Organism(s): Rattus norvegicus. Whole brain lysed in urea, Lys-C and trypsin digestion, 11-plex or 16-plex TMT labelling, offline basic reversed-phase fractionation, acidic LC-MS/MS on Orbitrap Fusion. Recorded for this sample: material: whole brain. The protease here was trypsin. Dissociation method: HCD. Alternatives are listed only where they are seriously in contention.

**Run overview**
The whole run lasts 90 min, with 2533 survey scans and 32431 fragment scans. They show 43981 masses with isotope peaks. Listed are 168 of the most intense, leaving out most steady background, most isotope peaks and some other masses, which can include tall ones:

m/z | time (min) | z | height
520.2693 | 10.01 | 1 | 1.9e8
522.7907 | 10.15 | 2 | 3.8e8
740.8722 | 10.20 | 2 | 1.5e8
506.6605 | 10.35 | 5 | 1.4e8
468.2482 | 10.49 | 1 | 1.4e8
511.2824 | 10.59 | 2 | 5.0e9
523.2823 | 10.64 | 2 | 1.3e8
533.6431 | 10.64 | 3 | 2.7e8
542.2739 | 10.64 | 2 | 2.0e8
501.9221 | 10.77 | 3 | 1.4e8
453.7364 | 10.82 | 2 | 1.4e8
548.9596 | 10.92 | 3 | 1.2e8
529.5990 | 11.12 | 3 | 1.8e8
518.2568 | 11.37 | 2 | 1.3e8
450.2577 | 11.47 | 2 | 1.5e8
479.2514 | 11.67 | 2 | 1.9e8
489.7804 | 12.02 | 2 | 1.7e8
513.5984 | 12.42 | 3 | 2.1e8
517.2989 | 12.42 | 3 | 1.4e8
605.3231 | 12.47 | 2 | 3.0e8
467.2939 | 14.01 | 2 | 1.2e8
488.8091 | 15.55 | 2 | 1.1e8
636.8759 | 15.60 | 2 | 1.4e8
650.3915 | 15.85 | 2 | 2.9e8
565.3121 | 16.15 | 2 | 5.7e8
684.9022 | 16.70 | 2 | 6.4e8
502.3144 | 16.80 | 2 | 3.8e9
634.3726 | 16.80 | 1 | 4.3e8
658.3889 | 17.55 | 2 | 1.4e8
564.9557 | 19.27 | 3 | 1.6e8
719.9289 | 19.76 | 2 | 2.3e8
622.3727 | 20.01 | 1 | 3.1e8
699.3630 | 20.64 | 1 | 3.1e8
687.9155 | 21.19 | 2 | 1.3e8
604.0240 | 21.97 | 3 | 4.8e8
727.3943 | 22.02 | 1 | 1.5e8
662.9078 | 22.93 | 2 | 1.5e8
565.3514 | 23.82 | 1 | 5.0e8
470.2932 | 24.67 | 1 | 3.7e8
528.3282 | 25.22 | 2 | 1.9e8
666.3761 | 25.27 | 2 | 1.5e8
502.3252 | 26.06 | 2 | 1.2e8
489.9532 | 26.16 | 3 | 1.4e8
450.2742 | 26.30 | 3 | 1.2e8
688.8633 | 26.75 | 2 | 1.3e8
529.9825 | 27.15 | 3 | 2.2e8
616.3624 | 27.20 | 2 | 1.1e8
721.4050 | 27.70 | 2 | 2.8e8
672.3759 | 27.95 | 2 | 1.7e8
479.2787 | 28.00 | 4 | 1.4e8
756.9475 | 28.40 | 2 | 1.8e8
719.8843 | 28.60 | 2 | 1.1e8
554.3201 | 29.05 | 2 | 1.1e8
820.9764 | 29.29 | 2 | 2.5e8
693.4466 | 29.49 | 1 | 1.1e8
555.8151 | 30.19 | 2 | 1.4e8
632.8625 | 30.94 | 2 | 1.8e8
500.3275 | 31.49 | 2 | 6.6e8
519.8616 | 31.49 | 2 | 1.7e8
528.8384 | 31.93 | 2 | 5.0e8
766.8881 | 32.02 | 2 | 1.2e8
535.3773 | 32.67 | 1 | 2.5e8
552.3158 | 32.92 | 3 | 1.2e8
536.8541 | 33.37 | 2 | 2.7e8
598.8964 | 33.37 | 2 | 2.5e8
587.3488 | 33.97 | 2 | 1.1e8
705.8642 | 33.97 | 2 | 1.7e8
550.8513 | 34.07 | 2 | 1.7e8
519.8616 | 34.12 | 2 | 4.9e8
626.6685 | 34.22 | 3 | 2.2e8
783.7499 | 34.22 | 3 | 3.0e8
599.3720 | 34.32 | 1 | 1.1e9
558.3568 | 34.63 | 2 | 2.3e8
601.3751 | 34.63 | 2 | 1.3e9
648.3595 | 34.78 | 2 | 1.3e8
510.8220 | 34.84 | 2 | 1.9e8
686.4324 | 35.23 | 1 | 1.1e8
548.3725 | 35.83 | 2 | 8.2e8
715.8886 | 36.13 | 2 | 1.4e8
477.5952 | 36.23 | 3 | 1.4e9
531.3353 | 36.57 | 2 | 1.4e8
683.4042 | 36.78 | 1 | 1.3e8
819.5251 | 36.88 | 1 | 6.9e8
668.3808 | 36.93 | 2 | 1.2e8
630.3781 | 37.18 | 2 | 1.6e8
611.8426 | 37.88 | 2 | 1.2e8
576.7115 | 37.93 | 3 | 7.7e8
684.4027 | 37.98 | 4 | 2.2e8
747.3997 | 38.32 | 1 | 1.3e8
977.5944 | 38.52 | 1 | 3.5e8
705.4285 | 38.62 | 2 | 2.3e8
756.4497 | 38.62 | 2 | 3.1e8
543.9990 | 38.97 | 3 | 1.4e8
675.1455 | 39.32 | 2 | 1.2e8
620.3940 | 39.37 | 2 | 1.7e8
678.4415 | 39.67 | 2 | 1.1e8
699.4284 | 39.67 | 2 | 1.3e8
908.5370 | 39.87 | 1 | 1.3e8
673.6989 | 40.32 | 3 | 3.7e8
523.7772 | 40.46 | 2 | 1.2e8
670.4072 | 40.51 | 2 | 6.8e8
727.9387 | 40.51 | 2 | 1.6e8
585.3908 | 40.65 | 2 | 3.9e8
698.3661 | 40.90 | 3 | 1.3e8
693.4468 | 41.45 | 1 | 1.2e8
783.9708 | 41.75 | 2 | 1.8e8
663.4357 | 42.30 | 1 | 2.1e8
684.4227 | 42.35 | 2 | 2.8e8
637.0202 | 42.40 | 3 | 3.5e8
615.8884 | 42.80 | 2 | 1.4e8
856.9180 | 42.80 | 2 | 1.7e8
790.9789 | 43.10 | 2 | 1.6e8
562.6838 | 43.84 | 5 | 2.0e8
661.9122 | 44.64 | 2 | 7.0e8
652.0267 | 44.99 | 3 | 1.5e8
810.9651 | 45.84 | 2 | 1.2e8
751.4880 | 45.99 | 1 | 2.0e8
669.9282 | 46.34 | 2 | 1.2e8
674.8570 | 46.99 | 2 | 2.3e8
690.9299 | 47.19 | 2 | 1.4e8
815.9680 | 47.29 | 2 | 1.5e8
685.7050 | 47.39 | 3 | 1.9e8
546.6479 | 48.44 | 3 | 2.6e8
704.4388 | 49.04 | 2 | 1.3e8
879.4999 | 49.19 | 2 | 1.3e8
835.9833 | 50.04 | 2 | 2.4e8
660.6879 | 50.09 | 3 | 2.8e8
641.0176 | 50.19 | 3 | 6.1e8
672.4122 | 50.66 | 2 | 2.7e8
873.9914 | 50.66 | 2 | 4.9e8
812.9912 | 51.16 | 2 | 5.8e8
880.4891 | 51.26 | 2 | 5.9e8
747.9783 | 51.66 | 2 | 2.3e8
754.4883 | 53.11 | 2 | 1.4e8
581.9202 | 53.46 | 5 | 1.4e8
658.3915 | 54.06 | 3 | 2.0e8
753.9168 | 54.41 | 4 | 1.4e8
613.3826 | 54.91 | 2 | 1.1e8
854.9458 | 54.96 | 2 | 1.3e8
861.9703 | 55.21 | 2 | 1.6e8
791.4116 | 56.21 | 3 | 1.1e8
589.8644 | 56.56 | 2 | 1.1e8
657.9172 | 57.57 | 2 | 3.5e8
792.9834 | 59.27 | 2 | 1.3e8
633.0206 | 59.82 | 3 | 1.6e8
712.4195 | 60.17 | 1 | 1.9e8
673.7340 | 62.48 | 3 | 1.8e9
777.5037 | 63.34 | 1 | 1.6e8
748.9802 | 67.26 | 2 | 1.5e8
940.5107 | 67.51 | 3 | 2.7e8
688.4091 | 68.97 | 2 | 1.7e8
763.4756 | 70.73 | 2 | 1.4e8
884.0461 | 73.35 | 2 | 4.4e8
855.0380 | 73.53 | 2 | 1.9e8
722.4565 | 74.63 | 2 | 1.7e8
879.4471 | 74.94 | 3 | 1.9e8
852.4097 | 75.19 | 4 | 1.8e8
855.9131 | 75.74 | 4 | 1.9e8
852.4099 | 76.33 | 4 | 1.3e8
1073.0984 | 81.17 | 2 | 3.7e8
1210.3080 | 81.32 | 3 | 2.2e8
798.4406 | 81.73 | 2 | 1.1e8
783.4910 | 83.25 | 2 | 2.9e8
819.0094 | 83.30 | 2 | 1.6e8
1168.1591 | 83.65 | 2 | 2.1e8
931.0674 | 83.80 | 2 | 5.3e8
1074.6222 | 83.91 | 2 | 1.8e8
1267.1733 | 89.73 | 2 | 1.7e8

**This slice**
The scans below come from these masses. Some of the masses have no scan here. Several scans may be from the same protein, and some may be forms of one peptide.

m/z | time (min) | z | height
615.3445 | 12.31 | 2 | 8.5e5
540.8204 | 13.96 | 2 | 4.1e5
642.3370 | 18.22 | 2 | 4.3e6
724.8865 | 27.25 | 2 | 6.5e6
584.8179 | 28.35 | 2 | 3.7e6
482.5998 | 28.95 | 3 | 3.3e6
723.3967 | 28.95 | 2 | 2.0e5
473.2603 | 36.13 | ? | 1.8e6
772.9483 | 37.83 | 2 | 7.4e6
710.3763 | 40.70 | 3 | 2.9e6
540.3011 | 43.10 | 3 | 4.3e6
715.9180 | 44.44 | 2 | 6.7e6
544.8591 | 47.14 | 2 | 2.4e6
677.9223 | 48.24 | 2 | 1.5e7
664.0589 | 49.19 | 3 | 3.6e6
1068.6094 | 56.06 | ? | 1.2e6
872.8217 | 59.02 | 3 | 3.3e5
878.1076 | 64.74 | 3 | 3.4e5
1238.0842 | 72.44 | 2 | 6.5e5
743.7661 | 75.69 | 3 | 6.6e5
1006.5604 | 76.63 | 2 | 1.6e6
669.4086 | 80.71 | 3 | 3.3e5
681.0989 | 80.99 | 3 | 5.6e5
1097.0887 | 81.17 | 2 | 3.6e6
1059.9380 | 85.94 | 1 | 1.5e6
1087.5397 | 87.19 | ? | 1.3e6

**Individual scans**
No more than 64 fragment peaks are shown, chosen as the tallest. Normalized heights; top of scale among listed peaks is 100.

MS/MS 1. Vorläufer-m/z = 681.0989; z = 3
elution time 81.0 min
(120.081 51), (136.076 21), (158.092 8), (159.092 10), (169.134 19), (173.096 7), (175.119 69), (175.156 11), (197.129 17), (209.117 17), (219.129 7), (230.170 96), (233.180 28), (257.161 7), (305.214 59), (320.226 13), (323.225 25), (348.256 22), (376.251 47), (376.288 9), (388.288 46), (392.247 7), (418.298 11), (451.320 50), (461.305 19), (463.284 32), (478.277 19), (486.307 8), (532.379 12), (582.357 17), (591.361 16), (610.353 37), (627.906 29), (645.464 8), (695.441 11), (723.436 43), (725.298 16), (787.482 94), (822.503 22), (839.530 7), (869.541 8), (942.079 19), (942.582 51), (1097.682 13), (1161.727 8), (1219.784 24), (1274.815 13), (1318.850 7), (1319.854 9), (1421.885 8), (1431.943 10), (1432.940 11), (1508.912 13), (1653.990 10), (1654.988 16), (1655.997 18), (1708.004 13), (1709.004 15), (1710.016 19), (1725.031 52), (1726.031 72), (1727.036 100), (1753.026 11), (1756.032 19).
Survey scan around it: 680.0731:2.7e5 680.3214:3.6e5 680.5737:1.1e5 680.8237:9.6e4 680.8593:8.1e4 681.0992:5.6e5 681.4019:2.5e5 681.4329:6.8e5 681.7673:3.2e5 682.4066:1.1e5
Ion assignments:
imm(F) 120.081
y1-NH3 158.092
y1 175.119
y2-NH3 257.161
cleaved tag 305.214
a1 348.256
b1 376.251
b2 463.284
y4 478.277
a3 582.357
y5 591.361
b3 610.353
b6++ 627.906
int. LVK(tmtpro) 645.464
a4 695.441
b4 723.436
y7 787.482
b5 822.503
y8 1219.784
y9 1318.850
y9 isotope 1319.854
y10 1431.943
y10 isotope 1432.940
Likeliest peptide: (tmtpro)-ASFLVK(tmtpro)PVLGFVR [99%]
Source protein: Band 3 anion transport protein (Slc4a1, P23562)

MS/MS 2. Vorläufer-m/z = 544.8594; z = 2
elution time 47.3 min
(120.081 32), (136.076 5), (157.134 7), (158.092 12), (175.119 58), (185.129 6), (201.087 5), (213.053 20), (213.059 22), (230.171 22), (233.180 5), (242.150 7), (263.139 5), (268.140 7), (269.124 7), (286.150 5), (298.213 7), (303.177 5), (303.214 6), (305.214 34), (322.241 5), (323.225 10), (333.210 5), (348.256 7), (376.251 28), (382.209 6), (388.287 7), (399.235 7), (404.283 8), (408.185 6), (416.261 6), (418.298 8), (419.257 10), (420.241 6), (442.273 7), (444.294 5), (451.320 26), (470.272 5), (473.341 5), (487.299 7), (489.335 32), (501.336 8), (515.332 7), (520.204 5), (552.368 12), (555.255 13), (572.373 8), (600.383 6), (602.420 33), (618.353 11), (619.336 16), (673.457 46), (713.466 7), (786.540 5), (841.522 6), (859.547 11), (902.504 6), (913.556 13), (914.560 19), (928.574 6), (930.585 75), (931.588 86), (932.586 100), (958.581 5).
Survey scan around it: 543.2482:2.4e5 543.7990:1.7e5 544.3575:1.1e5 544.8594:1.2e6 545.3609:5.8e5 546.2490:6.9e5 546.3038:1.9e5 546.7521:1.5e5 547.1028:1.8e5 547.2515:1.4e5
Ion assignments:
y1-NH3 158.092
y1 175.119
y2-NH3 286.150
int. LLA 298.213
y2 303.177
cleaved tag 305.214
a1 348.256
b1 376.251
y3-NH3 399.235
y3 416.261
y4-NH3 470.272
y4 487.299
b2 489.335
y5 600.383
b3 602.420
b4 673.457
y6 713.466
b5 786.540
Likeliest peptide: (tmtpro)-ALLALQR [99%]
Source protein: Tetratricopeptide repeat protein 7B (Ttc7b, A0A8I6A7F1)

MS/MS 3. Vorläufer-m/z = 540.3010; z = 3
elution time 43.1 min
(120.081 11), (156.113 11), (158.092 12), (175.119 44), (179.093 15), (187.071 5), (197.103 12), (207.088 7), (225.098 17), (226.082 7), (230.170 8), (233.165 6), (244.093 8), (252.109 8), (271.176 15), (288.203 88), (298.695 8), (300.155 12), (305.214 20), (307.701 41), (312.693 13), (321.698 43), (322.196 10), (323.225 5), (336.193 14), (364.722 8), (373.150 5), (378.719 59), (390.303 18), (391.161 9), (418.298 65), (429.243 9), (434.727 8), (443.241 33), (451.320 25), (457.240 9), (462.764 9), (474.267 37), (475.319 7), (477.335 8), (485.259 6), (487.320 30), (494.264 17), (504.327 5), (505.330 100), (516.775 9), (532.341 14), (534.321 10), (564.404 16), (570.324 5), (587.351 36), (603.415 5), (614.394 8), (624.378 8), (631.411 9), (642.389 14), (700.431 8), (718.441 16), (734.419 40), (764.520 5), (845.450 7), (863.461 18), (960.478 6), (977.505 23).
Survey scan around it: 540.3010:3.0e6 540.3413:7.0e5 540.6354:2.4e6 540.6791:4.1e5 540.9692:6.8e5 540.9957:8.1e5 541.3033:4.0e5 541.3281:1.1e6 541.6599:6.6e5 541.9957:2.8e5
Ion assignments:
imm(F) 120.081
y1-NH3 158.092
y1 175.119
int. GE 187.071
int. SH-CO 197.103
int. SH-H2O 207.088
int. SH 225.098
int. NE-H2O 226.082
int. NE 244.093
int. HN 252.109
y2-NH3 271.176
y2 288.203
int. IGE 300.155
cleaved tag 305.214
b3-H2O++ 312.693
b3++ 321.698
int. NEF-H2O 373.150
b4++ 378.719
a1 390.303
int. NEF 391.161
b1 418.298
b5-NH3++ 434.727
b5++ 443.241
y4-NH3 457.240
y4 474.267
a2 477.335
b2-H2O 487.320
b2 505.330
b6++ 516.775
y5-NH3 570.324
y5 587.351
a3 614.394
b3-H2O 624.378
b3 642.389
y6 734.419
y7-H2O 845.450
y7 863.461
y8-NH3 960.478
y8 977.505
Likeliest peptide: (tmtpro)-LSHNEFIGEIR [99%]
Source protein: Double C2-like domain-containing protein alpha (Doc2a, P70611)

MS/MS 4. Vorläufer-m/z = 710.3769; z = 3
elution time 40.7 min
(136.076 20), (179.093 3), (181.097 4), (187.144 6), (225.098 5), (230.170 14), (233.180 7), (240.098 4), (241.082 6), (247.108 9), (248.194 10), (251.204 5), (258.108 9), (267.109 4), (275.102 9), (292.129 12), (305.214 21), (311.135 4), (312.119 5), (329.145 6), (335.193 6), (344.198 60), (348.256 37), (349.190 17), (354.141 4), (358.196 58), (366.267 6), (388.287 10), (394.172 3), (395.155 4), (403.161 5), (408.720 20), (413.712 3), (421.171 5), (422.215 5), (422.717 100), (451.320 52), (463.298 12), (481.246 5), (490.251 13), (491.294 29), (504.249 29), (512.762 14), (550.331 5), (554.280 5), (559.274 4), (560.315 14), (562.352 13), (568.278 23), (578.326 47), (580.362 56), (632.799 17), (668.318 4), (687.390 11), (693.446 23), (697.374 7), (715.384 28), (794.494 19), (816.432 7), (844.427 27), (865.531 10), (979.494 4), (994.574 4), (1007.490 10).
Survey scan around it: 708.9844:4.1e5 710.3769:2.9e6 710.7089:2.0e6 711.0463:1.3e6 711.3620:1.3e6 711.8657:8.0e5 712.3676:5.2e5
Ion assignments:
imm(Y) 136.076
int. SH 225.098
int. QE-H2O 240.098
int. QE 258.108
int. HE 267.109
int. YQ 292.129
cleaved tag 305.214
int. QEA-H2O 311.135
int. QEA 329.145
b3-H2O++ 349.190
int. SHE 354.141
b3++ 358.196
int. EYQ-H2O 403.161
b4-H2O++ 413.712
int. EYQ 421.171
b4++ 422.717
y1 451.320
a1 463.298
b1 491.294
b5++ 504.249
a2 550.331
b6-H2O++ 559.274
b2-H2O 560.315
y2-H2O 562.352
b6++ 568.278
b2 578.326
y2 580.362
b7++ 632.799
b8++ 668.318
a3 687.390
y3 693.446
b3-H2O 697.374
b3 715.384
y4 794.494
a4 816.432
b4 844.427
y5 865.531
a5 979.494
y6 994.574
b5 1007.490
Likeliest peptide: (tmtpro)-WSHEYQEATIEK(tmtpro) [99%]
Source protein: NAD(+) hydrolase SARM1 (Sarm1, D3ZUM2)

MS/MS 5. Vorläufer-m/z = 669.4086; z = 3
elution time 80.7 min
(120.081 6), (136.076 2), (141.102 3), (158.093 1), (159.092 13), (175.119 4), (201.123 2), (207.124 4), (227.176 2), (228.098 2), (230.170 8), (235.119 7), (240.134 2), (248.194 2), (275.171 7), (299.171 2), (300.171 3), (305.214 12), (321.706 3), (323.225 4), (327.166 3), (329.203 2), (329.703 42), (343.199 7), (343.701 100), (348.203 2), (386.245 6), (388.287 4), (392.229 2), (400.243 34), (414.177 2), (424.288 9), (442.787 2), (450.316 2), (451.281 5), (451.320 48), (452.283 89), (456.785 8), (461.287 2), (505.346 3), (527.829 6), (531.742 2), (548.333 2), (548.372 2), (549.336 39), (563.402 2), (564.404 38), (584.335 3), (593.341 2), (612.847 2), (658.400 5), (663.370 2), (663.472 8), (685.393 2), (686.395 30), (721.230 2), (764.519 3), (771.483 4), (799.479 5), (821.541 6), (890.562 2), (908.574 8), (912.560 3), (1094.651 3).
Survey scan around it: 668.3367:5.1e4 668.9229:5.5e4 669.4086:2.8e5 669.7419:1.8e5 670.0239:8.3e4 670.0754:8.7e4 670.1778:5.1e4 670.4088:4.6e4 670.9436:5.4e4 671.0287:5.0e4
Ion assignments:
imm(F) 120.081
imm(W) 159.092
int. TV 201.123
int. PH-CO 207.124
int. LL 227.176
int. PH 235.119
int. LW 300.171
cleaved tag 305.214
b3++ 343.701
int. PHL 348.203
b4++ 400.243
a1 424.288
y1 451.320
b1 452.283
b5++ 456.785
int. PHLL 461.287
b2 549.336
y2 564.404
b7-H2O++ 584.335
b7++ 593.341
b8-H2O++ 612.847
a3 658.400
b9-H2O++ 663.370
y3 663.472
b3 686.395
y4 764.519
a4 771.483
b4 799.479
y5 821.541
y6-H2O 890.562
y6 908.574
b5 912.560
y7 1094.651
Likeliest peptide: (tmtpro)-FPHLLWSGTVLK(tmtpro) [99%]
Source protein: Phosphatidylinositol 4-kinase alpha (Pi4ka, O08662)

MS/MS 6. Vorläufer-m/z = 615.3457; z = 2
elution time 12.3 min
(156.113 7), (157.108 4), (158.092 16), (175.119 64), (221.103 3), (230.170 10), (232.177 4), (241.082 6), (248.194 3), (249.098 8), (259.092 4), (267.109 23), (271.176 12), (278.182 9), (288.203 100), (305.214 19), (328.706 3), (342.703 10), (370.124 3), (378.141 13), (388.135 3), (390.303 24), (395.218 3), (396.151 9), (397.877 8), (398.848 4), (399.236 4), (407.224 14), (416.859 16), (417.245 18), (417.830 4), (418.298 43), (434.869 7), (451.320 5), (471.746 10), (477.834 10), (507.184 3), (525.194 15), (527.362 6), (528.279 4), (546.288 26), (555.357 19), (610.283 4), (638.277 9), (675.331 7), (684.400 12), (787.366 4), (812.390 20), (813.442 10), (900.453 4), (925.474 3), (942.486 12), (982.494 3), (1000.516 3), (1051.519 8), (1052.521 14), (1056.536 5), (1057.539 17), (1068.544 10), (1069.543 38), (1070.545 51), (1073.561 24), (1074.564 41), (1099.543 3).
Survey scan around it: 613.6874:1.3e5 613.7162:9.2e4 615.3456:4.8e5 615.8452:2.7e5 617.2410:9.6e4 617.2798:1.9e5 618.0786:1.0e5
Ion assignments:
y1-H2O 157.108
y1-NH3 158.092
y1 175.119
int. EE-H2O 241.082
int. HE-H2O 249.098
int. EE 259.092
int. HE 267.109
y2-NH3 271.176
y2 288.203
cleaved tag 305.214
int. EEE-H2O 370.124
int. HEE-H2O 378.141
int. EEE 388.135
a1 390.303
int. HEE 396.151
y3-H2O 399.236
b4++ 407.224
y3 417.245
b1 418.298
b5++ 471.746
int. HEEE 525.194
a2 527.362
y4-H2O 528.279
y4 546.288
b2 555.357
y5 675.331
b3 684.400
y6 812.390
b4 813.442
b5 942.486
Likeliest peptide: (tmtpro)-LHEEELR [50%] or (tmtpro)-IHEEEIR [50%]
Mass alone cannot separate the I and L versions.
Source protein: Peripherin (Prph, P21807) (or a close relative)

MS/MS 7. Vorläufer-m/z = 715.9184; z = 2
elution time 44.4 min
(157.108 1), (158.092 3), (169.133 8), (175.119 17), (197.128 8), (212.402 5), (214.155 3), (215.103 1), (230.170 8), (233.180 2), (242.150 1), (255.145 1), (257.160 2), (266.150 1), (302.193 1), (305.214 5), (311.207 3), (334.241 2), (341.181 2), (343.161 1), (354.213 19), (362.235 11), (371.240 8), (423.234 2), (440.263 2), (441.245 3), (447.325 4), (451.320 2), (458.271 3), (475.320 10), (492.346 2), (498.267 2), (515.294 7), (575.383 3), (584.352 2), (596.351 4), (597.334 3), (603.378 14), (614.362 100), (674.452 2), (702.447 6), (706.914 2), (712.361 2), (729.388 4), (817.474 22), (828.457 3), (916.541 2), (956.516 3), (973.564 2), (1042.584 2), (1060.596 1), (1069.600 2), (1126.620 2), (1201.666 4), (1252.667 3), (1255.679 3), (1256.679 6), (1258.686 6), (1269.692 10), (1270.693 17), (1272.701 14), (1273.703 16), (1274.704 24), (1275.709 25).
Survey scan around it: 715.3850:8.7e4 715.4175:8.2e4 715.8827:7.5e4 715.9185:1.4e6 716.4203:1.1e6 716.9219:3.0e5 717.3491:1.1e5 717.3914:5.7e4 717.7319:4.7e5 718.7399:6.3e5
Ion assignments:
y1-H2O 157.108
y1-NH3 158.092
int. PV-CO 169.133
y1 175.119
int. PV 197.128
int. LQ-CO 214.155
int. VD 215.103
int. LQ 242.150
y2-NH3 257.160
cleaved tag 305.214
a1 334.241
int. VGSP 341.181
int. QVD 343.161
y3-NH3 354.213
b1 362.235
y3 371.240
y4-H2O 440.263
y4-NH3 441.245
a2 447.325
y4 458.271
b2 475.320
y5-NH3 498.267
y5 515.294
a3 575.383
y6-H2O 596.351
y6-NH3 597.334
b3 603.378
y6 614.362
a4 674.452
b4 702.447
parent-H2O++ 706.914
y7-NH3 712.361
y7 729.388
b5 817.474
y8 828.457
b6 916.541
y9 956.516
b7 973.564
b8-H2O 1042.584
b8 1060.596
y10 1069.600
Likeliest peptide: (tmtpro)-GLQVDVGSPVR [99%]
Source protein: Ubiquitin carboxyl-terminal hydrolase CYLD (Cyld, A0ABK0M324)

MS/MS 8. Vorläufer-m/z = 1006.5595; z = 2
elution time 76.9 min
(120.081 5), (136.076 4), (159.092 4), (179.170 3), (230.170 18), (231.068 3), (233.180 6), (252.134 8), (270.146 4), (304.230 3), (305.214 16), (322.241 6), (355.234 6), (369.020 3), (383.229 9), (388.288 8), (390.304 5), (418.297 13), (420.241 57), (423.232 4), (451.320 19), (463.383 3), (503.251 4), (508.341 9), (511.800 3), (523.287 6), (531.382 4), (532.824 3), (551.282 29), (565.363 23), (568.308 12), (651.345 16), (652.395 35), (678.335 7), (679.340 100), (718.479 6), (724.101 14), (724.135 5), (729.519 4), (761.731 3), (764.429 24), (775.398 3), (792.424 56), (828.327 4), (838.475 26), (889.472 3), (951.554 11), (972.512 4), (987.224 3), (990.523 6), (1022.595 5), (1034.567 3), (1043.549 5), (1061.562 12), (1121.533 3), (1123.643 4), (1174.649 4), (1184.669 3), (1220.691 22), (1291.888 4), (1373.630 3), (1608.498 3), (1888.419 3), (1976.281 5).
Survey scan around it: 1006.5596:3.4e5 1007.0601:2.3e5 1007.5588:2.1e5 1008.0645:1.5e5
Ion assignments:
imm(W) 159.092
int. PTA-H2O 252.134
int. PTA 270.146
cleaved tag 305.214
int. LPTA 383.229
b1 420.241
y1 451.320
y2 508.341
y7++ 511.800
a2 523.287
b2 551.282
y3 565.363
a3 651.345
y4 652.395
b3 679.340
a4 764.429
b4-NH3 775.398
b4 792.424
y5 838.475
b5 889.472
y6 951.554
b6-H2O 972.512
b6 990.523
y7 1022.595
b7-H2O 1043.549
b7 1061.562
y8 1123.643
b8 1174.649
y9 1220.691
Likeliest peptide: (tmtpro)-DMQLPTALWSGGK(tmtpro) [99%]
Source protein: Lysosomal acid lipase/cholesteryl ester hydrolase (Lipa, Q64194)

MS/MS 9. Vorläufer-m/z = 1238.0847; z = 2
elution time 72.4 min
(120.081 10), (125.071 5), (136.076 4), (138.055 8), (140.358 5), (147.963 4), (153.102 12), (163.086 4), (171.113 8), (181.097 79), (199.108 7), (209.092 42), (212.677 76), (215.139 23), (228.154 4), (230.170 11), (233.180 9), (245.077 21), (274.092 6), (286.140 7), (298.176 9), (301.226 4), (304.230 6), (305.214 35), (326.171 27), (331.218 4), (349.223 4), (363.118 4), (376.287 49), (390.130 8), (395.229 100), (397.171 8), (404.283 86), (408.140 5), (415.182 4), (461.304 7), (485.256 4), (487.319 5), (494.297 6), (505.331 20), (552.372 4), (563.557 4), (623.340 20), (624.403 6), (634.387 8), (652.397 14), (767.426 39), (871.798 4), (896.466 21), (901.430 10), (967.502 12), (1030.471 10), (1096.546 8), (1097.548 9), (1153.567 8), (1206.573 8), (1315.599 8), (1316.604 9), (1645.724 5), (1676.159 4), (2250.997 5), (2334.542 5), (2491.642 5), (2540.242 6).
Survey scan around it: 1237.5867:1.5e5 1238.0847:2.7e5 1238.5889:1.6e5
Ion assignments:
imm(F) 120.081
imm(Y) 136.076
y2 215.139
int. GLD 286.140
y3-CH4SO 298.176
cleaved tag 305.214
int. EVP 326.171
a1 376.287
int. DEY-H2O 390.130
y4-CH4SO 395.229
b1 404.283
int. DEY 408.140
int. EGLD 415.182
b2-H2O 487.319
y5-CH4SO 494.297
b2 505.331
y6-CH4SO 623.340
a3 624.403
b3-H2O 634.387
b3 652.397
b4 767.426
b5 896.466
y8-CH4SO 901.430
b6 967.502
y9-CH4SO 1030.471
b7 1096.546
b7 isotope 1097.548
b8 1153.567
y12-CH4SO 1315.599
y12-CH4SO isotope 1316.604
Likeliest peptide: (tmtpro)-VTFDEAEGLDEYDEVPM(ox)PV [90%]
Source protein: Band 3 anion transport protein (Slc4a1, P23562)

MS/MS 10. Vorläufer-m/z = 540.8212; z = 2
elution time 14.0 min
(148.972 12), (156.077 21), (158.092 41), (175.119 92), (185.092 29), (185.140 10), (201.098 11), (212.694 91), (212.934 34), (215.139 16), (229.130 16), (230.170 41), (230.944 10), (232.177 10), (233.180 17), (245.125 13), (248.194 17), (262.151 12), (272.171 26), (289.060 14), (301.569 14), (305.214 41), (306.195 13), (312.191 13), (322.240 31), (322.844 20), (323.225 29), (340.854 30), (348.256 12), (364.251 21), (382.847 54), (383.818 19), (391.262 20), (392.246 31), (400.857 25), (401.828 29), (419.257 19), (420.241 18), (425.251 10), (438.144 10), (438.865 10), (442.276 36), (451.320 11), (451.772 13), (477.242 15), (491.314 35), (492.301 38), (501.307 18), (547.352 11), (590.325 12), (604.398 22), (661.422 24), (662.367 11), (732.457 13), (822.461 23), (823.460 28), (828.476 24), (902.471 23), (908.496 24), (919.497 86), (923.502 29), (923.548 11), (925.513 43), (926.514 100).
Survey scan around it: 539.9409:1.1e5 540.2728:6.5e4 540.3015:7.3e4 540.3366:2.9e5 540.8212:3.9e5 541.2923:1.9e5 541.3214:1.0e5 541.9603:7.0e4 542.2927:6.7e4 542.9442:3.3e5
Ion assignments:
y1-NH3 158.092
y1 175.119
y2-NH3 245.125
y2 262.151
cleaved tag 305.214
a1 364.251
b1 392.246
y4 477.242
b2 491.314
y5 590.325
b3 604.398
b4 732.457
Likeliest peptide: (tmtpro)-SVIQSSR [98%]
Source protein: Sterile alpha motif domain containing 9 like (Samd9l, A0A8I6AKY8)

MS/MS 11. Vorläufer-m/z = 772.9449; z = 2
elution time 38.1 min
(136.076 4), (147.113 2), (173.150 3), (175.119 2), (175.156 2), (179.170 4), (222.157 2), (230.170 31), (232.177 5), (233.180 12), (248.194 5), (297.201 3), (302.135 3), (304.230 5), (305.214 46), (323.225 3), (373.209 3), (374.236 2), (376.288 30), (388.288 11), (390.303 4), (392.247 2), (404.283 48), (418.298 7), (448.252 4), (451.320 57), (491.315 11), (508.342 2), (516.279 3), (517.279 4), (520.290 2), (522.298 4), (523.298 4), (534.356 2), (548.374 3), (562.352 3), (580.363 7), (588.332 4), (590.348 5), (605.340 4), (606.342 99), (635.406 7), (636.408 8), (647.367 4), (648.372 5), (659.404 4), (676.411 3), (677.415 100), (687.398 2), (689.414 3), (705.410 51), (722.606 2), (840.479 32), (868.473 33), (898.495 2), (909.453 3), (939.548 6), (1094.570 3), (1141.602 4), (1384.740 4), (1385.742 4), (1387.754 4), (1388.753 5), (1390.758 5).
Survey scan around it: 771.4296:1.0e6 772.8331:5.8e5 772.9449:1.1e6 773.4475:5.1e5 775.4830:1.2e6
Ion assignments:
imm(Y) 136.076
int. SDV 302.135
cleaved tag 305.214
a1 376.288
b1 404.283
y1 451.320
b2 491.315
y2-H2O 562.352
y2 580.363
b3-H2O 588.332
b3 606.342
y3-H2O 659.404
y3 677.415
b4-H2O 687.398
b4 705.410
y4 840.479
b5 868.473
y5 939.548
b7 1094.570
y7 1141.602
Likeliest peptide: (tmtpro)-VSDVYPEK(tmtpro) [99%]
Source protein: Solute carrier family 2, facilitated glucose transporter member 5 (Slc2a5, P43427)

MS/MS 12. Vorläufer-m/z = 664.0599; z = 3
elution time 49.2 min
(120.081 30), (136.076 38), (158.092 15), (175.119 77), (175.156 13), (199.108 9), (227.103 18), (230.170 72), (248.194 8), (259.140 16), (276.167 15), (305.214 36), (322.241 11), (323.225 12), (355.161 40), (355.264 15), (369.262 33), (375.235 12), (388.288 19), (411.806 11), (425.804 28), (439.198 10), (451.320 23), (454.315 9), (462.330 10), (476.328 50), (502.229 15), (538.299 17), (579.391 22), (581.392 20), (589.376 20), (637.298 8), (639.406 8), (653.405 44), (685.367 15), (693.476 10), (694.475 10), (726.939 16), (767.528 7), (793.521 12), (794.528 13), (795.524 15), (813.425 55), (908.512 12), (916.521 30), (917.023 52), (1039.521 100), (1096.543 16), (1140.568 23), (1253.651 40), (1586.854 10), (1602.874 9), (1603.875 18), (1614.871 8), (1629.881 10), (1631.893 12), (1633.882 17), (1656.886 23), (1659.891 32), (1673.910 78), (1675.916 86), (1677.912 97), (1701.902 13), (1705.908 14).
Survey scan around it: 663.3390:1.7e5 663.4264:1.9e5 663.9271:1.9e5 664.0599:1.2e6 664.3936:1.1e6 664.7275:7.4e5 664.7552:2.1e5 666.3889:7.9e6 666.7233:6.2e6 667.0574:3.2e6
Ion assignments:
imm(F) 120.081
imm(Y) 136.076
y1-NH3 158.092
y1 175.119
y2-NH3 259.140
y2 276.167
cleaved tag 305.214
int. PEQ 355.161
b1++ 369.262
y3 375.235
b2++ 425.804
int. QFY 439.198
b3++ 476.328
int. PEQF 502.229
y4 538.299
b5++ 589.376
b6++ 653.405
y5 685.367
b7++ 726.939
y6 813.425
y8 1039.521
y9 1140.568
y10 1253.651
Likeliest peptide: (tmtpro)-K(tmtpro)LTPEQFYVTR [99%]
Source protein: Methionine-R-sulfoxide reductase B2, mitochondrial (Msrb2, Q4FZX5)

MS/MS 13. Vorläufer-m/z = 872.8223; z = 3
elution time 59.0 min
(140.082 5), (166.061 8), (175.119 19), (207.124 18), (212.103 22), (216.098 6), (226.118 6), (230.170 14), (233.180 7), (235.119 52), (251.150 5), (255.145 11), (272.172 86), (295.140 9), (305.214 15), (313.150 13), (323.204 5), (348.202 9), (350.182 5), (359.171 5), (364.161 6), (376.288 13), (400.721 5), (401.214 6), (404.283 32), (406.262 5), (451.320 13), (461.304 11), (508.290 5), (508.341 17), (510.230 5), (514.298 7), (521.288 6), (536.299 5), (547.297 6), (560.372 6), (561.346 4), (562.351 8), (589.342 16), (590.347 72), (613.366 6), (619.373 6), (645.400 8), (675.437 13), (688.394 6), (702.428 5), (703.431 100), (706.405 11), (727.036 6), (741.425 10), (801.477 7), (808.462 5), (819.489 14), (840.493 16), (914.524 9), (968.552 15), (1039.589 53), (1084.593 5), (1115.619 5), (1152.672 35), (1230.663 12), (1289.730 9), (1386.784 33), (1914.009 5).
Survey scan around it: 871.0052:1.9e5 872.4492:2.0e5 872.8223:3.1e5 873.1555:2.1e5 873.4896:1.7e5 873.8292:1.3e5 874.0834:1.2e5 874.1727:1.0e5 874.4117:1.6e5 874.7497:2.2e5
Ion assignments:
y1 175.119
int. PH-CO 207.124
int. PN 212.103
int. NT 216.098
int. QP 226.118
int. PH 235.119
int. HL 251.150
y2-NH3 255.145
y2 272.172
int. PNT-H2O 295.140
cleaved tag 305.214
int. PNT 313.150
int. PHL 348.202
a1 376.288
y3 401.214
b1 404.283
b2 461.304
y4 514.298
int. PHLAQ 547.297
a3 562.351
b3 590.347
y5 613.366
a4 675.437
b4 703.431
y6 741.425
y7 840.493
b6 914.524
y8 968.552
y9 1039.589
b8-H2O 1084.593
y10 1152.672
b9 1230.663
y11 1289.730
y12 1386.784
y17 1914.009
Likeliest peptide: (tmtpro)-VGELPNTSQPHLAQVQVLEPR [99%]
Source protein: Peroxisomal ATPase PEX6 (Pex6, P54777)

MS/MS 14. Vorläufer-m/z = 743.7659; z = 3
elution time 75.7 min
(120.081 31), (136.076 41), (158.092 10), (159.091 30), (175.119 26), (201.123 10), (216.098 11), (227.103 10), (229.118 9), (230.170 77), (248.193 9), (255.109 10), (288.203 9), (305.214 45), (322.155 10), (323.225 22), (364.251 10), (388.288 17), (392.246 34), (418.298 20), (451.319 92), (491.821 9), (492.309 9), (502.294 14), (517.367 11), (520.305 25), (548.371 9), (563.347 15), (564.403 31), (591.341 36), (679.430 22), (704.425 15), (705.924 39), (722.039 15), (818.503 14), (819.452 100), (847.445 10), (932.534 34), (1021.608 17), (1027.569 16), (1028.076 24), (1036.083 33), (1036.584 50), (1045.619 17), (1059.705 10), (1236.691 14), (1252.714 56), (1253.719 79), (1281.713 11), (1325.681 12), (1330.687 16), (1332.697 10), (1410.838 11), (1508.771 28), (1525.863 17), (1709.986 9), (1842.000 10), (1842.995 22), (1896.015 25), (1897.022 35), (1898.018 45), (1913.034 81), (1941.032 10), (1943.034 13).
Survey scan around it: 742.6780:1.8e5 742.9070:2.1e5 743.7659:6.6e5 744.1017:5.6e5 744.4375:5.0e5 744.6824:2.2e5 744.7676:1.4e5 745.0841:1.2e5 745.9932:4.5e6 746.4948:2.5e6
Ion assignments:
imm(Y) 136.076
imm(W) 159.091
cleaved tag 305.214
a1 364.251
b1 392.246
y1 451.319
a2 492.309
b2-H2O 502.294
b2 520.305
a3 563.347
y2 564.403
b3 591.341
y3 679.430
b4 704.425
y8++ 705.924
y4-NH3 818.503
b5 819.452
b6 932.534
y5 1021.608
b7 1045.619
y8 1410.838
y9 1525.863
y11 1709.986
Likeliest peptide: (tmtpro)-SQAIDLLYWRDIK(tmtpro) [99%]
Source protein: a variant or close relative of Reticulon-1 (Rtn1, Q64548)

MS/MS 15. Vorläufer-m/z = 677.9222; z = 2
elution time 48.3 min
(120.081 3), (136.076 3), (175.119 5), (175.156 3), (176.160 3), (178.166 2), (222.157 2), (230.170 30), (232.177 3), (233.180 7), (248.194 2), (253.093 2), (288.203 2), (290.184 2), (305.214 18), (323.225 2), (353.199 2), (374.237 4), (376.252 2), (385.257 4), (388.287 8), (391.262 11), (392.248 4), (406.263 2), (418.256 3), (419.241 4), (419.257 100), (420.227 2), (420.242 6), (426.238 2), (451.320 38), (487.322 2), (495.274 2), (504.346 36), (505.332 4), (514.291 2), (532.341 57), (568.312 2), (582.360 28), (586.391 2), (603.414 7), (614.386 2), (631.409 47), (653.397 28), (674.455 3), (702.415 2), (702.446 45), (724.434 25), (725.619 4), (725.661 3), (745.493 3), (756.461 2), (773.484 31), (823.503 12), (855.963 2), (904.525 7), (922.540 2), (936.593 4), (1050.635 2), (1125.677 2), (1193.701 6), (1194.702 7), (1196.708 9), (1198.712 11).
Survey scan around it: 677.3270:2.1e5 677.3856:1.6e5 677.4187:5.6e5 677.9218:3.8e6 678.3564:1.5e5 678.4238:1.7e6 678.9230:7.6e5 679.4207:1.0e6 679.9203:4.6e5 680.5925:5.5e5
Ion assignments:
cleaved tag 305.214
a1 391.262
b1 419.257
y1 451.320
a2 504.346
b2 532.341
y2 582.360
a3 603.414
b3-NH3 614.386
b3 631.409
y3 653.397
a4 674.455
b4 702.446
y4 724.434
a5 745.493
b5-NH3 756.461
b5 773.484
y5 823.503
b6 904.525
y6 936.593
Likeliest peptide: (tmtpro)-NIVAAMK(tmtpro) [99%]
Source protein: Flavin reductase (NADPH) (Blvrb, A0A8I5ZUN1)

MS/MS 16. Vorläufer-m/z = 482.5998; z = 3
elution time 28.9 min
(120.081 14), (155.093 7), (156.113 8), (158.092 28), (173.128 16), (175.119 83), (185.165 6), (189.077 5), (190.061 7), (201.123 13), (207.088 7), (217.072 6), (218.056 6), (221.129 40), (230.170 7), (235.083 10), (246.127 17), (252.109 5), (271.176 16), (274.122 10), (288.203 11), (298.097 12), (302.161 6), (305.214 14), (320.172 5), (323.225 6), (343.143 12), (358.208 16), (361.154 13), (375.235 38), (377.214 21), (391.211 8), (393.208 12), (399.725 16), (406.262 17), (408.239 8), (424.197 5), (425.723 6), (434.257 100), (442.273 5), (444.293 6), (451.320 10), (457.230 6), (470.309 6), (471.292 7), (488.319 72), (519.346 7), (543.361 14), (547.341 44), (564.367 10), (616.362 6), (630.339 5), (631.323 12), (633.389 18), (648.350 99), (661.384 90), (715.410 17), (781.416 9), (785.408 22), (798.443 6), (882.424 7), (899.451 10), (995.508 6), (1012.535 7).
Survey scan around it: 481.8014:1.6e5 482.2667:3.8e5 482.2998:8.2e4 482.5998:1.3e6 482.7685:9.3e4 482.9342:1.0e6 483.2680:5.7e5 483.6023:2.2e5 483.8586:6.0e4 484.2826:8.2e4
Ion assignments:
y1-NH3 158.092
int. LS-CO 173.128
y1 175.119
int. LS 201.123
int. C(cam)L-CO 246.127
int. NH 252.109
y2-NH3 271.176
int. C(cam)L 274.122
y2 288.203
int. HC(cam) 298.097
cleaved tag 305.214
int. C(cam)LS-H2O 343.143
y3-NH3 358.208
int. C(cam)LS 361.154
y3 375.235
b4-NH3++ 391.211
y6++ 393.208
b4++ 399.725
a1 406.262
b1 434.257
y4-H2O 470.309
y4-NH3 471.292
y4 488.319
a2 519.346
b2 547.341
y5-H2O 630.339
y5-NH3 631.323
a3 633.389
y5 648.350
b3 661.384
b4-NH3 781.416
y6 785.408
b4 798.443
y7-NH3 882.424
y7 899.451
y8-NH3 995.508
y8 1012.535
Likeliest peptide: (tmtpro)-ELNHC(cam)LSLR [99%]
Source protein: Bifunctional glutamate/proline--tRNA ligase (Eprs1, A0A8I6GJ92)

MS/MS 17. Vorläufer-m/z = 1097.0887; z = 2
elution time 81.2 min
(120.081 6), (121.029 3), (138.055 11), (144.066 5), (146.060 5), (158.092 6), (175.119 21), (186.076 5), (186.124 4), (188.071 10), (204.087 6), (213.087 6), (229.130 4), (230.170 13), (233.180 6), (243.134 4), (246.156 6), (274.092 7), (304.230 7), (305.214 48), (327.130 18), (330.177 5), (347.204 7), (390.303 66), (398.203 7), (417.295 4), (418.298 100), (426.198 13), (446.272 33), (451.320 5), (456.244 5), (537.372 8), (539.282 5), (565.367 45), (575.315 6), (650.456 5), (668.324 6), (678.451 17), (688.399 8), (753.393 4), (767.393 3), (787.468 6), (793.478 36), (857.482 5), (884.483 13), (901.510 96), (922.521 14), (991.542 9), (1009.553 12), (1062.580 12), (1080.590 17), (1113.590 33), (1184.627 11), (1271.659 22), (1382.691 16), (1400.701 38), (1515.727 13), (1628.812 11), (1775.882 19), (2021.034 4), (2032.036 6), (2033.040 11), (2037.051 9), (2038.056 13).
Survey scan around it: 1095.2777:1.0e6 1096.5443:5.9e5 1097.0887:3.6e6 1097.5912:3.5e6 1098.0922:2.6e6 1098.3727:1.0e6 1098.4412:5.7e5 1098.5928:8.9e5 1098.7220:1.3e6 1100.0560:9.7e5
Ion assignments:
imm(F) 120.081
y1-NH3 158.092
y1 175.119
int. PD 213.087
y2-NH3 229.130
int. LE 243.134
y2 246.156
cleaved tag 305.214
int. PDN 327.130
y3-NH3 330.177
y3 347.204
a1 390.303
b1 418.298
int. PDNV 426.198
y4 446.272
int. NVLE 456.244
a2 537.372
int. PDNVL 539.282
b2 565.367
y5 575.315
a3 650.456
int. PDNVLE 668.324
b3 678.451
y6 688.399
y7 787.468
b4 793.478
y8-NH3 884.483
y8 901.510
b5 922.521
b6-H2O 991.542
b6 1009.553
b7-H2O 1062.580
b7 1080.590
y10 1113.590
y11 1184.627
y12 1271.659
y13-H2O 1382.691
y13 1400.701
y14 1515.727
y15 1628.812
y16 1775.882
Likeliest peptide: (tmtpro)-IFLDESAPDNVLEVTAR [99%]
Source protein: E3 ubiquitin-protein ligase (Hectd1, D3ZLS5)

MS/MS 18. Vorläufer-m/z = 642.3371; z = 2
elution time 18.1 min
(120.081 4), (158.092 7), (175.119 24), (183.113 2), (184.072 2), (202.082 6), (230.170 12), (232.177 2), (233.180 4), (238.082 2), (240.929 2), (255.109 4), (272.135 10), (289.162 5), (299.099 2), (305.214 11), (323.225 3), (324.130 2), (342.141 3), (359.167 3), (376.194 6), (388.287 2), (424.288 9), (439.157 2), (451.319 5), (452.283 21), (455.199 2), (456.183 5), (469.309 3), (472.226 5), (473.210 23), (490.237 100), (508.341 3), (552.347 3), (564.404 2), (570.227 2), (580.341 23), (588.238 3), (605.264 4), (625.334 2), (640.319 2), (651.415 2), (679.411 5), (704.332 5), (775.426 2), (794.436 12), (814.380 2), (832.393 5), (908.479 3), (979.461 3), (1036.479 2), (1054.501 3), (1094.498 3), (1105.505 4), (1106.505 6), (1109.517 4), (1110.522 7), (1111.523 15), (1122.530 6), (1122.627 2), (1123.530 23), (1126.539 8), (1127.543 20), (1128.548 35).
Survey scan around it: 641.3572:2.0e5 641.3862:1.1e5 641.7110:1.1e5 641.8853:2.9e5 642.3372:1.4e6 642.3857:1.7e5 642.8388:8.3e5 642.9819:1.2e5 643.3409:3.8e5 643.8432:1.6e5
Ion assignments:
imm(F) 120.081
y1-NH3 158.092
y1 175.119
int. NS-H2O 184.072
int. NS 202.082
y2-NH3 272.135
y2 289.162
cleaved tag 305.214
y3-NH3 359.167
y3 376.194
a1 424.288
b1 452.283
y4-H2O 472.226
y4-NH3 473.210
y4 490.237
a2 552.347
b2 580.341
y5-NH3 588.238
y5 605.264
a3 651.415
b3 679.411
y6 704.332
b4 794.436
y7-H2O 814.380
y7 832.393
b5 908.479
Likeliest peptide: (tmtpro)-FQVDNSNR [99%]
Source protein: Murinoglobulin-1 (Mug1, Q03626)

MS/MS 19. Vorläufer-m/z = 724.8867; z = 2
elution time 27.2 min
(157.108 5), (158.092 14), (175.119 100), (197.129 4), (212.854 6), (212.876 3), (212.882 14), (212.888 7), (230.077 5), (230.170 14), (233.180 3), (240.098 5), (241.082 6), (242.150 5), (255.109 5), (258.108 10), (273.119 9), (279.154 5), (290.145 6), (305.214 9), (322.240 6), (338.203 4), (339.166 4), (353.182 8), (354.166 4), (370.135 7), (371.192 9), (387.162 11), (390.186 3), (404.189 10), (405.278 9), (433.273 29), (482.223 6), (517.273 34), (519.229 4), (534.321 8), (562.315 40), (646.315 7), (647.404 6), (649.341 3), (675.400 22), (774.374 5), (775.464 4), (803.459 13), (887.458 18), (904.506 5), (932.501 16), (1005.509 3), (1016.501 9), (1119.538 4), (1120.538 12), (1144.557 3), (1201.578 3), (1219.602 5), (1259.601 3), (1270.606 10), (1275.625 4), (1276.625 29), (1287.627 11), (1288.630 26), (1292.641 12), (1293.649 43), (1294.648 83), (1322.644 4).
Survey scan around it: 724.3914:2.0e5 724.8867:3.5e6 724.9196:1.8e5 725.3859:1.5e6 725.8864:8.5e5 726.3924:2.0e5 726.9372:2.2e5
Ion assignments:
y1-H2O 157.108
y1-NH3 158.092
y1 175.119
int. ND 230.077
int. QE-H2O 240.098
int. LQ 242.150
int. QE 258.108
y2-NH3 273.119
y2 290.145
cleaved tag 305.214
int. ELQ-H2O 353.182
int. ELQ 371.192
y3-NH3 387.162
y3 404.189
a1 405.278
b1 433.273
y4 517.273
a2 534.321
b2 562.315
y5 646.315
a3 647.404
b3 675.400
y6 774.374
a4 775.464
b4 803.459
y7 887.458
a5 904.506
b5 932.501
y8 1016.501
Likeliest peptide: (tmtpro)-QELQELNDR [99%]
Source protein: Peripherin (Prph, P21807)

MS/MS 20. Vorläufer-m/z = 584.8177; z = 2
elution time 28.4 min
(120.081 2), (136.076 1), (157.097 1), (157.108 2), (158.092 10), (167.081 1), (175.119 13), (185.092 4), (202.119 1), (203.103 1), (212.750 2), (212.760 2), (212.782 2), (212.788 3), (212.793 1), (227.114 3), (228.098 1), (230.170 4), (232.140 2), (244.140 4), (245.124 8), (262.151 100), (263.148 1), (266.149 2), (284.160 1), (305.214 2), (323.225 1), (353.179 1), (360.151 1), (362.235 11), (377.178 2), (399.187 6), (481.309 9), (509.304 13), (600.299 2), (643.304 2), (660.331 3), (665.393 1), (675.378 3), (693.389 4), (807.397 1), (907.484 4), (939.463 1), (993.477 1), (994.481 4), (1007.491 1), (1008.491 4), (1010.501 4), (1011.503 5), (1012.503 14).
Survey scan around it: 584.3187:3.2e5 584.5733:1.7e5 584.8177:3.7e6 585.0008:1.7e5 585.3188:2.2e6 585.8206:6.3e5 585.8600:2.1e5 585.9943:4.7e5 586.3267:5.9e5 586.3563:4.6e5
Ion assignments:
imm(F) 120.081
int. PS-CO 157.097
y1-H2O 157.108
y1-NH3 158.092
int. PS-H2O 167.081
y1 175.119
int. PS 185.092
y2-H2O 244.140
y2-NH3 245.124
y2 262.151
int. PSV-H2O 266.149
int. PSV 284.160
cleaved tag 305.214
y3-NH3 360.151
b1 362.235
y3 377.178
int. PSVD 399.187
a2 481.309
b2 509.304
y6-NH3 643.304
y6 660.331
a4 665.393
b4-H2O 675.378
b4 693.389
y7 807.397
b6 907.484
Likeliest peptide: (tmtpro)-GFPSVDSR [99%]
Source protein: Heterogeneous nuclear ribonucleoprotein L (Hnrnpl, F1LQ48)

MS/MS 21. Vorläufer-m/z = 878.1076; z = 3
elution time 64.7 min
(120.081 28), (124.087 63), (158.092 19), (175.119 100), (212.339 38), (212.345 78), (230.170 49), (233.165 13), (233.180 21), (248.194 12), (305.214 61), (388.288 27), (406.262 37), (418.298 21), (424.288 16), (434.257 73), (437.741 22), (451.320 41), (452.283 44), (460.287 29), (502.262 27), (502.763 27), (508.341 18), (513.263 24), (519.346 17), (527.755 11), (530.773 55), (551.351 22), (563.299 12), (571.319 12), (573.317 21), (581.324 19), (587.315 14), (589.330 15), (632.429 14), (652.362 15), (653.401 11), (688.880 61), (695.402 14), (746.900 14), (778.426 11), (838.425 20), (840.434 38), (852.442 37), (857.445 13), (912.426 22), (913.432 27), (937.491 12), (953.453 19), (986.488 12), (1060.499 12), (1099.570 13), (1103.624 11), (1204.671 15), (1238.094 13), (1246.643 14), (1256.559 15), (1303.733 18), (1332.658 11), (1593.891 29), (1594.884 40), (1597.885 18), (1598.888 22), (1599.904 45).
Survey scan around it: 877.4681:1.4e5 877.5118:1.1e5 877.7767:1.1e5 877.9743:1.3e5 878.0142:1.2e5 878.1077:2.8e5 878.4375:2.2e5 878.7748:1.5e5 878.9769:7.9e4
Ion assignments:
imm(F) 120.081
y1-NH3 158.092
y1 175.119
cleaved tag 305.214
a1 406.262
b1 434.257
y7++ 437.741
y4 460.287
y8++ 502.262
y8++ isotope 502.763
y5-H2O 571.319
b2 581.324
y5 589.330
b3 652.362
y11++ 688.880
b5 838.425
y14++ 840.434
y7-NH3 857.445
b6 953.453
y8-NH3 986.488
y9-NH3 1099.570
y10-NH3 1246.643
b9 1256.559
Likeliest peptide: (tmtpro)-EFAGEDTSDLFLEERETALR [99%]
Source protein: Exportin-1 (Xpo1, Q80U96)

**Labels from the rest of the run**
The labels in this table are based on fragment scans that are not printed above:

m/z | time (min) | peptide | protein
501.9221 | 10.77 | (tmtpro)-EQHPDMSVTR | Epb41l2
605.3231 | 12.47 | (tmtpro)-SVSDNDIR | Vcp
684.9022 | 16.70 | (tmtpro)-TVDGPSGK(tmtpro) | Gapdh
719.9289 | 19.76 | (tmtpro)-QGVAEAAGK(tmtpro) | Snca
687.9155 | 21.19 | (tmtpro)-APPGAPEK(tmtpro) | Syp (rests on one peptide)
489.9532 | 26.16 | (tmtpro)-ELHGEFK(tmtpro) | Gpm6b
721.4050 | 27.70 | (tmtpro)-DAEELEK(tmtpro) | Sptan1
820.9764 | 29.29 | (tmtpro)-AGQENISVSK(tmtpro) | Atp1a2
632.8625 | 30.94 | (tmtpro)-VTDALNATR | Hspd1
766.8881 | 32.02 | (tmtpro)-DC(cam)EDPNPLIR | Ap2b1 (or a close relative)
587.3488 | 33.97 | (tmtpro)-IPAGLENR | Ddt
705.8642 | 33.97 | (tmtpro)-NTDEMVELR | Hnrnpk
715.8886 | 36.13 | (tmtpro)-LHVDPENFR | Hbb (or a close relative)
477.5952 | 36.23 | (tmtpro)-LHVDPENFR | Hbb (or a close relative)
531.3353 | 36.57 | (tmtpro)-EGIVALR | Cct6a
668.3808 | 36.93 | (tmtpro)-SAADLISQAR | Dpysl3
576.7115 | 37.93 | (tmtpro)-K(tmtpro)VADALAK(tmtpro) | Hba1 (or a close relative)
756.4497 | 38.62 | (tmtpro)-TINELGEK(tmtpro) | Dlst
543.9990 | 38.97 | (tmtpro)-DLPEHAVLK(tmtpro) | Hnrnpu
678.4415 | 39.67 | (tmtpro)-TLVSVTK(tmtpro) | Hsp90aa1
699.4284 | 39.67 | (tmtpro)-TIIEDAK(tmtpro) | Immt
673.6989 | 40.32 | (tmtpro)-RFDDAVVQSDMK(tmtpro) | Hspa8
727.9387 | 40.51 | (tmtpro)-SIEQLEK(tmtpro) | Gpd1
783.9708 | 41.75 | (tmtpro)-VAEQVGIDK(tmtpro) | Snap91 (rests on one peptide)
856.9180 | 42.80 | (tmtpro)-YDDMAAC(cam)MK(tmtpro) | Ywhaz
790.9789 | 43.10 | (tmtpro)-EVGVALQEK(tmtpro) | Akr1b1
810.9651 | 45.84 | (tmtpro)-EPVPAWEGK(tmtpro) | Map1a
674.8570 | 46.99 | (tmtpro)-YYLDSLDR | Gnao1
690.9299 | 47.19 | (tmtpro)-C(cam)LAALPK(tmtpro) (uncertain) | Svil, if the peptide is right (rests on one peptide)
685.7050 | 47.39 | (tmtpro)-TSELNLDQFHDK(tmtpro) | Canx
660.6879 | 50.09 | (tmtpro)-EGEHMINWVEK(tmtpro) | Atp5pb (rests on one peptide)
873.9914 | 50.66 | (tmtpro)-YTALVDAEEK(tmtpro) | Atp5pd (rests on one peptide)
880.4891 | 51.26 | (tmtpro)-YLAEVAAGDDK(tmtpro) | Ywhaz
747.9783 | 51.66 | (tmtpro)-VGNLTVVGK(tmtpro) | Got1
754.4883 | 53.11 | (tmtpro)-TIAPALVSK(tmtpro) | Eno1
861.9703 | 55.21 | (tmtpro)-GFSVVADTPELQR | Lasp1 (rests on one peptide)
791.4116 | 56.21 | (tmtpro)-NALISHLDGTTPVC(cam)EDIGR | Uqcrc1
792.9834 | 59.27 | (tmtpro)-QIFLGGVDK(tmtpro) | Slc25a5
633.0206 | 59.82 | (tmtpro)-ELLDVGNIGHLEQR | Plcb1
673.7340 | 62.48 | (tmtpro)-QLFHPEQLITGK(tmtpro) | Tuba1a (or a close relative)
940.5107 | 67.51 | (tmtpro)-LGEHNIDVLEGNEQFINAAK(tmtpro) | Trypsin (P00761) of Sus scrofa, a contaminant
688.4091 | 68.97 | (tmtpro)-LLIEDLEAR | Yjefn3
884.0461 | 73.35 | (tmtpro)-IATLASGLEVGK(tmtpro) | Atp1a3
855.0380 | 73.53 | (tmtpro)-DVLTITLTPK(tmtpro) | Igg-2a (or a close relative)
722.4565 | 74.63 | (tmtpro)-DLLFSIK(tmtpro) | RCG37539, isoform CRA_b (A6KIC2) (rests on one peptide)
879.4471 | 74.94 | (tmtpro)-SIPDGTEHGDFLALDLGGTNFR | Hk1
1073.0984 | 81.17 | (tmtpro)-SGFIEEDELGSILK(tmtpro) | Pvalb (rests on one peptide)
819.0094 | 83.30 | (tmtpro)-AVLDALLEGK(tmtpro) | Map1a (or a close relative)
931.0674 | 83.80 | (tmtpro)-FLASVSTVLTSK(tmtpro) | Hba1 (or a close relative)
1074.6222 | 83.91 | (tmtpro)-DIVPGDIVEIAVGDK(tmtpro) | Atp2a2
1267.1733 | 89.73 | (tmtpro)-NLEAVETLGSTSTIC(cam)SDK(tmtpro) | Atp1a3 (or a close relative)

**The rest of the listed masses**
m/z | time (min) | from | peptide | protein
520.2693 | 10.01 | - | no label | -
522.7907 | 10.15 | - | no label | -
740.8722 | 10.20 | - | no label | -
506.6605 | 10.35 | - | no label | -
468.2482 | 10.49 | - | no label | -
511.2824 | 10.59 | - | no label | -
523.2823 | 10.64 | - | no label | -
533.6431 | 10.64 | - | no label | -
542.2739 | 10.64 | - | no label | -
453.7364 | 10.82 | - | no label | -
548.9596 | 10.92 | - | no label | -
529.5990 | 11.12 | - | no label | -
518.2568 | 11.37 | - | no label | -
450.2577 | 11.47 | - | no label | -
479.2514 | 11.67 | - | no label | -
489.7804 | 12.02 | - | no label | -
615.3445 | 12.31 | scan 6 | (tmtpro)-LHEEELR (I or L uncertain) | Prph (or a close relative)
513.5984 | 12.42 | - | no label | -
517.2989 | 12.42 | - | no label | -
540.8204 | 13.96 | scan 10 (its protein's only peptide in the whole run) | (tmtpro)-SVIQSSR | Samd9l (rests on one peptide)
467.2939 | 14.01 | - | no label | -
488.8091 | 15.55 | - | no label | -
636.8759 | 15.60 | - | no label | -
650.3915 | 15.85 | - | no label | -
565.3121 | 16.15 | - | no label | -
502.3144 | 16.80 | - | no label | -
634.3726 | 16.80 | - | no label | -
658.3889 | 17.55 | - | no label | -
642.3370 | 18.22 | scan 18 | (tmtpro)-FQVDNSNR | Mug1
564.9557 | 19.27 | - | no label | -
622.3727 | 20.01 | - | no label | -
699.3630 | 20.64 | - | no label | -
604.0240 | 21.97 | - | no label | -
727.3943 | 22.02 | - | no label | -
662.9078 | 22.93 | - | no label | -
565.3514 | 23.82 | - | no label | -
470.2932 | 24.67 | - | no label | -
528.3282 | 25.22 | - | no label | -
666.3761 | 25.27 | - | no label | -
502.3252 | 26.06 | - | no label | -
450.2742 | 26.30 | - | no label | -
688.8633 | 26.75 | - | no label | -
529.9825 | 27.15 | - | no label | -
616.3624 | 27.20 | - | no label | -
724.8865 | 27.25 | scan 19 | (tmtpro)-QELQELNDR | Prph
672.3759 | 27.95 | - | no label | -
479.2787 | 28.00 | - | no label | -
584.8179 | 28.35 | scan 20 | (tmtpro)-GFPSVDSR | Hnrnpl
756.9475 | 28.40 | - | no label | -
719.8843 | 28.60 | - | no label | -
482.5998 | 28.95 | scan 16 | (tmtpro)-ELNHC(cam)LSLR | Eprs1
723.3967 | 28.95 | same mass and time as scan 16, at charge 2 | (tmtpro)-ELNHC(cam)LSLR | Eprs1
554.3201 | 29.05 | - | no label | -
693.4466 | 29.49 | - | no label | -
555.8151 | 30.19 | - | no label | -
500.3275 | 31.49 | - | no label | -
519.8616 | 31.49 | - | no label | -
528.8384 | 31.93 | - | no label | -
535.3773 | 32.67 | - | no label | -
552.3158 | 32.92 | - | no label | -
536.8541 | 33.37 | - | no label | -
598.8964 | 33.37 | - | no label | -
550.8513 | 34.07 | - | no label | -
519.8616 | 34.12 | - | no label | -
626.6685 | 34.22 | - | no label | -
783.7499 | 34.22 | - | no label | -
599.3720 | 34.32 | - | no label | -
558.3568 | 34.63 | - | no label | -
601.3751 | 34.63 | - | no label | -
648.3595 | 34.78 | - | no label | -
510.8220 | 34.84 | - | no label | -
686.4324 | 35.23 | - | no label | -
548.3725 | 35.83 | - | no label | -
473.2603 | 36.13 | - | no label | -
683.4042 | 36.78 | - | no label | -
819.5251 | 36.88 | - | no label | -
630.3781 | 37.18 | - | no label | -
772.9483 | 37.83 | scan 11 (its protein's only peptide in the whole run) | (tmtpro)-VSDVYPEK(tmtpro) | Slc2a5 (rests on one peptide)
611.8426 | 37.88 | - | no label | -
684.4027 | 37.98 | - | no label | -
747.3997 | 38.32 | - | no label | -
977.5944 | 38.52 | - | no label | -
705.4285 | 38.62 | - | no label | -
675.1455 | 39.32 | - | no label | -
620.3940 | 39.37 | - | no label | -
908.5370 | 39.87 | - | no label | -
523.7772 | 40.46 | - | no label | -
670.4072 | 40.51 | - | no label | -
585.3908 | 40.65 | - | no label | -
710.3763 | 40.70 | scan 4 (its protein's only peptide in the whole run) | (tmtpro)-WSHEYQEATIEK(tmtpro) | Sarm1 (rests on one peptide)
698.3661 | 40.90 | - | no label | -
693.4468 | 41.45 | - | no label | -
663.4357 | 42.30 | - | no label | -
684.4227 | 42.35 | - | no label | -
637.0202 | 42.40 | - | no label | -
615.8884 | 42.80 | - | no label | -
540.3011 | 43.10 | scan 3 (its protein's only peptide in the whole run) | (tmtpro)-LSHNEFIGEIR | Doc2a (rests on one peptide)
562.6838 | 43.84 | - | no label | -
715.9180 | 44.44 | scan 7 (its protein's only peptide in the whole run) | (tmtpro)-GLQVDVGSPVR | Cyld (rests on one peptide)
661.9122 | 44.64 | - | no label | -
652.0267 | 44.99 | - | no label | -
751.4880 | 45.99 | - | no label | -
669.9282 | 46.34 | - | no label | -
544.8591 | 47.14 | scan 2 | (tmtpro)-ALLALQR | Ttc7b
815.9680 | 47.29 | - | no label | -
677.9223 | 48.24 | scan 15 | (tmtpro)-NIVAAMK(tmtpro) | Blvrb
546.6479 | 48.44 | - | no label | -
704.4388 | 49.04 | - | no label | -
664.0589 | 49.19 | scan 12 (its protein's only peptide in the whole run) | (tmtpro)-K(tmtpro)LTPEQFYVTR | Msrb2 (rests on one peptide)
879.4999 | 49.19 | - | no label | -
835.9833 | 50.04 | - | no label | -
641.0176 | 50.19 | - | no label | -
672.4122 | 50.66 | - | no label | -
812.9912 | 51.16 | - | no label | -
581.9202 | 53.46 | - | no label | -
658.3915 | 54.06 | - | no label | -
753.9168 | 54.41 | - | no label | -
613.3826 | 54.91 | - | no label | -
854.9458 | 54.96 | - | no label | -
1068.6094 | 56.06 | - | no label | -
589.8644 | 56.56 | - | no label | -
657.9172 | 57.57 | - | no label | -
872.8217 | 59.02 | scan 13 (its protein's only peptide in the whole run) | (tmtpro)-VGELPNTSQPHLAQVQVLEPR | Pex6 (rests on one peptide)
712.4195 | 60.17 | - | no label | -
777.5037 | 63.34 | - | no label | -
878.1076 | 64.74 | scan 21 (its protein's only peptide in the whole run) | (tmtpro)-EFAGEDTSDLFLEERETALR | Xpo1 (rests on one peptide)
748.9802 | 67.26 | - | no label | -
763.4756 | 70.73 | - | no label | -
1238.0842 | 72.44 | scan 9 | (tmtpro)-VTFDEAEGLDEYDEVPM(ox)PV | Slc4a1
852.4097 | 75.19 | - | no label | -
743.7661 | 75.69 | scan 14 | (tmtpro)-SQAIDLLYWRDIK(tmtpro) | a variant or close relative of Rtn1
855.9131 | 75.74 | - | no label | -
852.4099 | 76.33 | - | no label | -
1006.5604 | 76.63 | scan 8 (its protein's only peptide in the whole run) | (tmtpro)-DMQLPTALWSGGK(tmtpro) | Lipa (rests on one peptide)
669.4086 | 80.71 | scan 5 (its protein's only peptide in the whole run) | (tmtpro)-FPHLLWSGTVLK(tmtpro) | Pi4ka (rests on one peptide)
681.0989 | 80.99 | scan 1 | (tmtpro)-ASFLVK(tmtpro)PVLGFVR | Slc4a1
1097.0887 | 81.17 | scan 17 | (tmtpro)-IFLDESAPDNVLEVTAR | Hectd1
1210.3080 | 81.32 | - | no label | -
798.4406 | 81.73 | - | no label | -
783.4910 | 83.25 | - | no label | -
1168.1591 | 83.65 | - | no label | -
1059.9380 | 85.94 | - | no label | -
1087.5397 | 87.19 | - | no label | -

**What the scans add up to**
- Scans 1 and 9: 2 peptides of Band 3 anion transport protein (Slc4a1, P23562). These scans cover residues 247-259 and 909-927 of its 927 residues.
- Scans 6 and 19: 2 peptides of Peripherin (Prph, P21807). These scans cover residues 96-104 and 228-234 of its 468 residues. 1 of the peptides could also come from a close relative.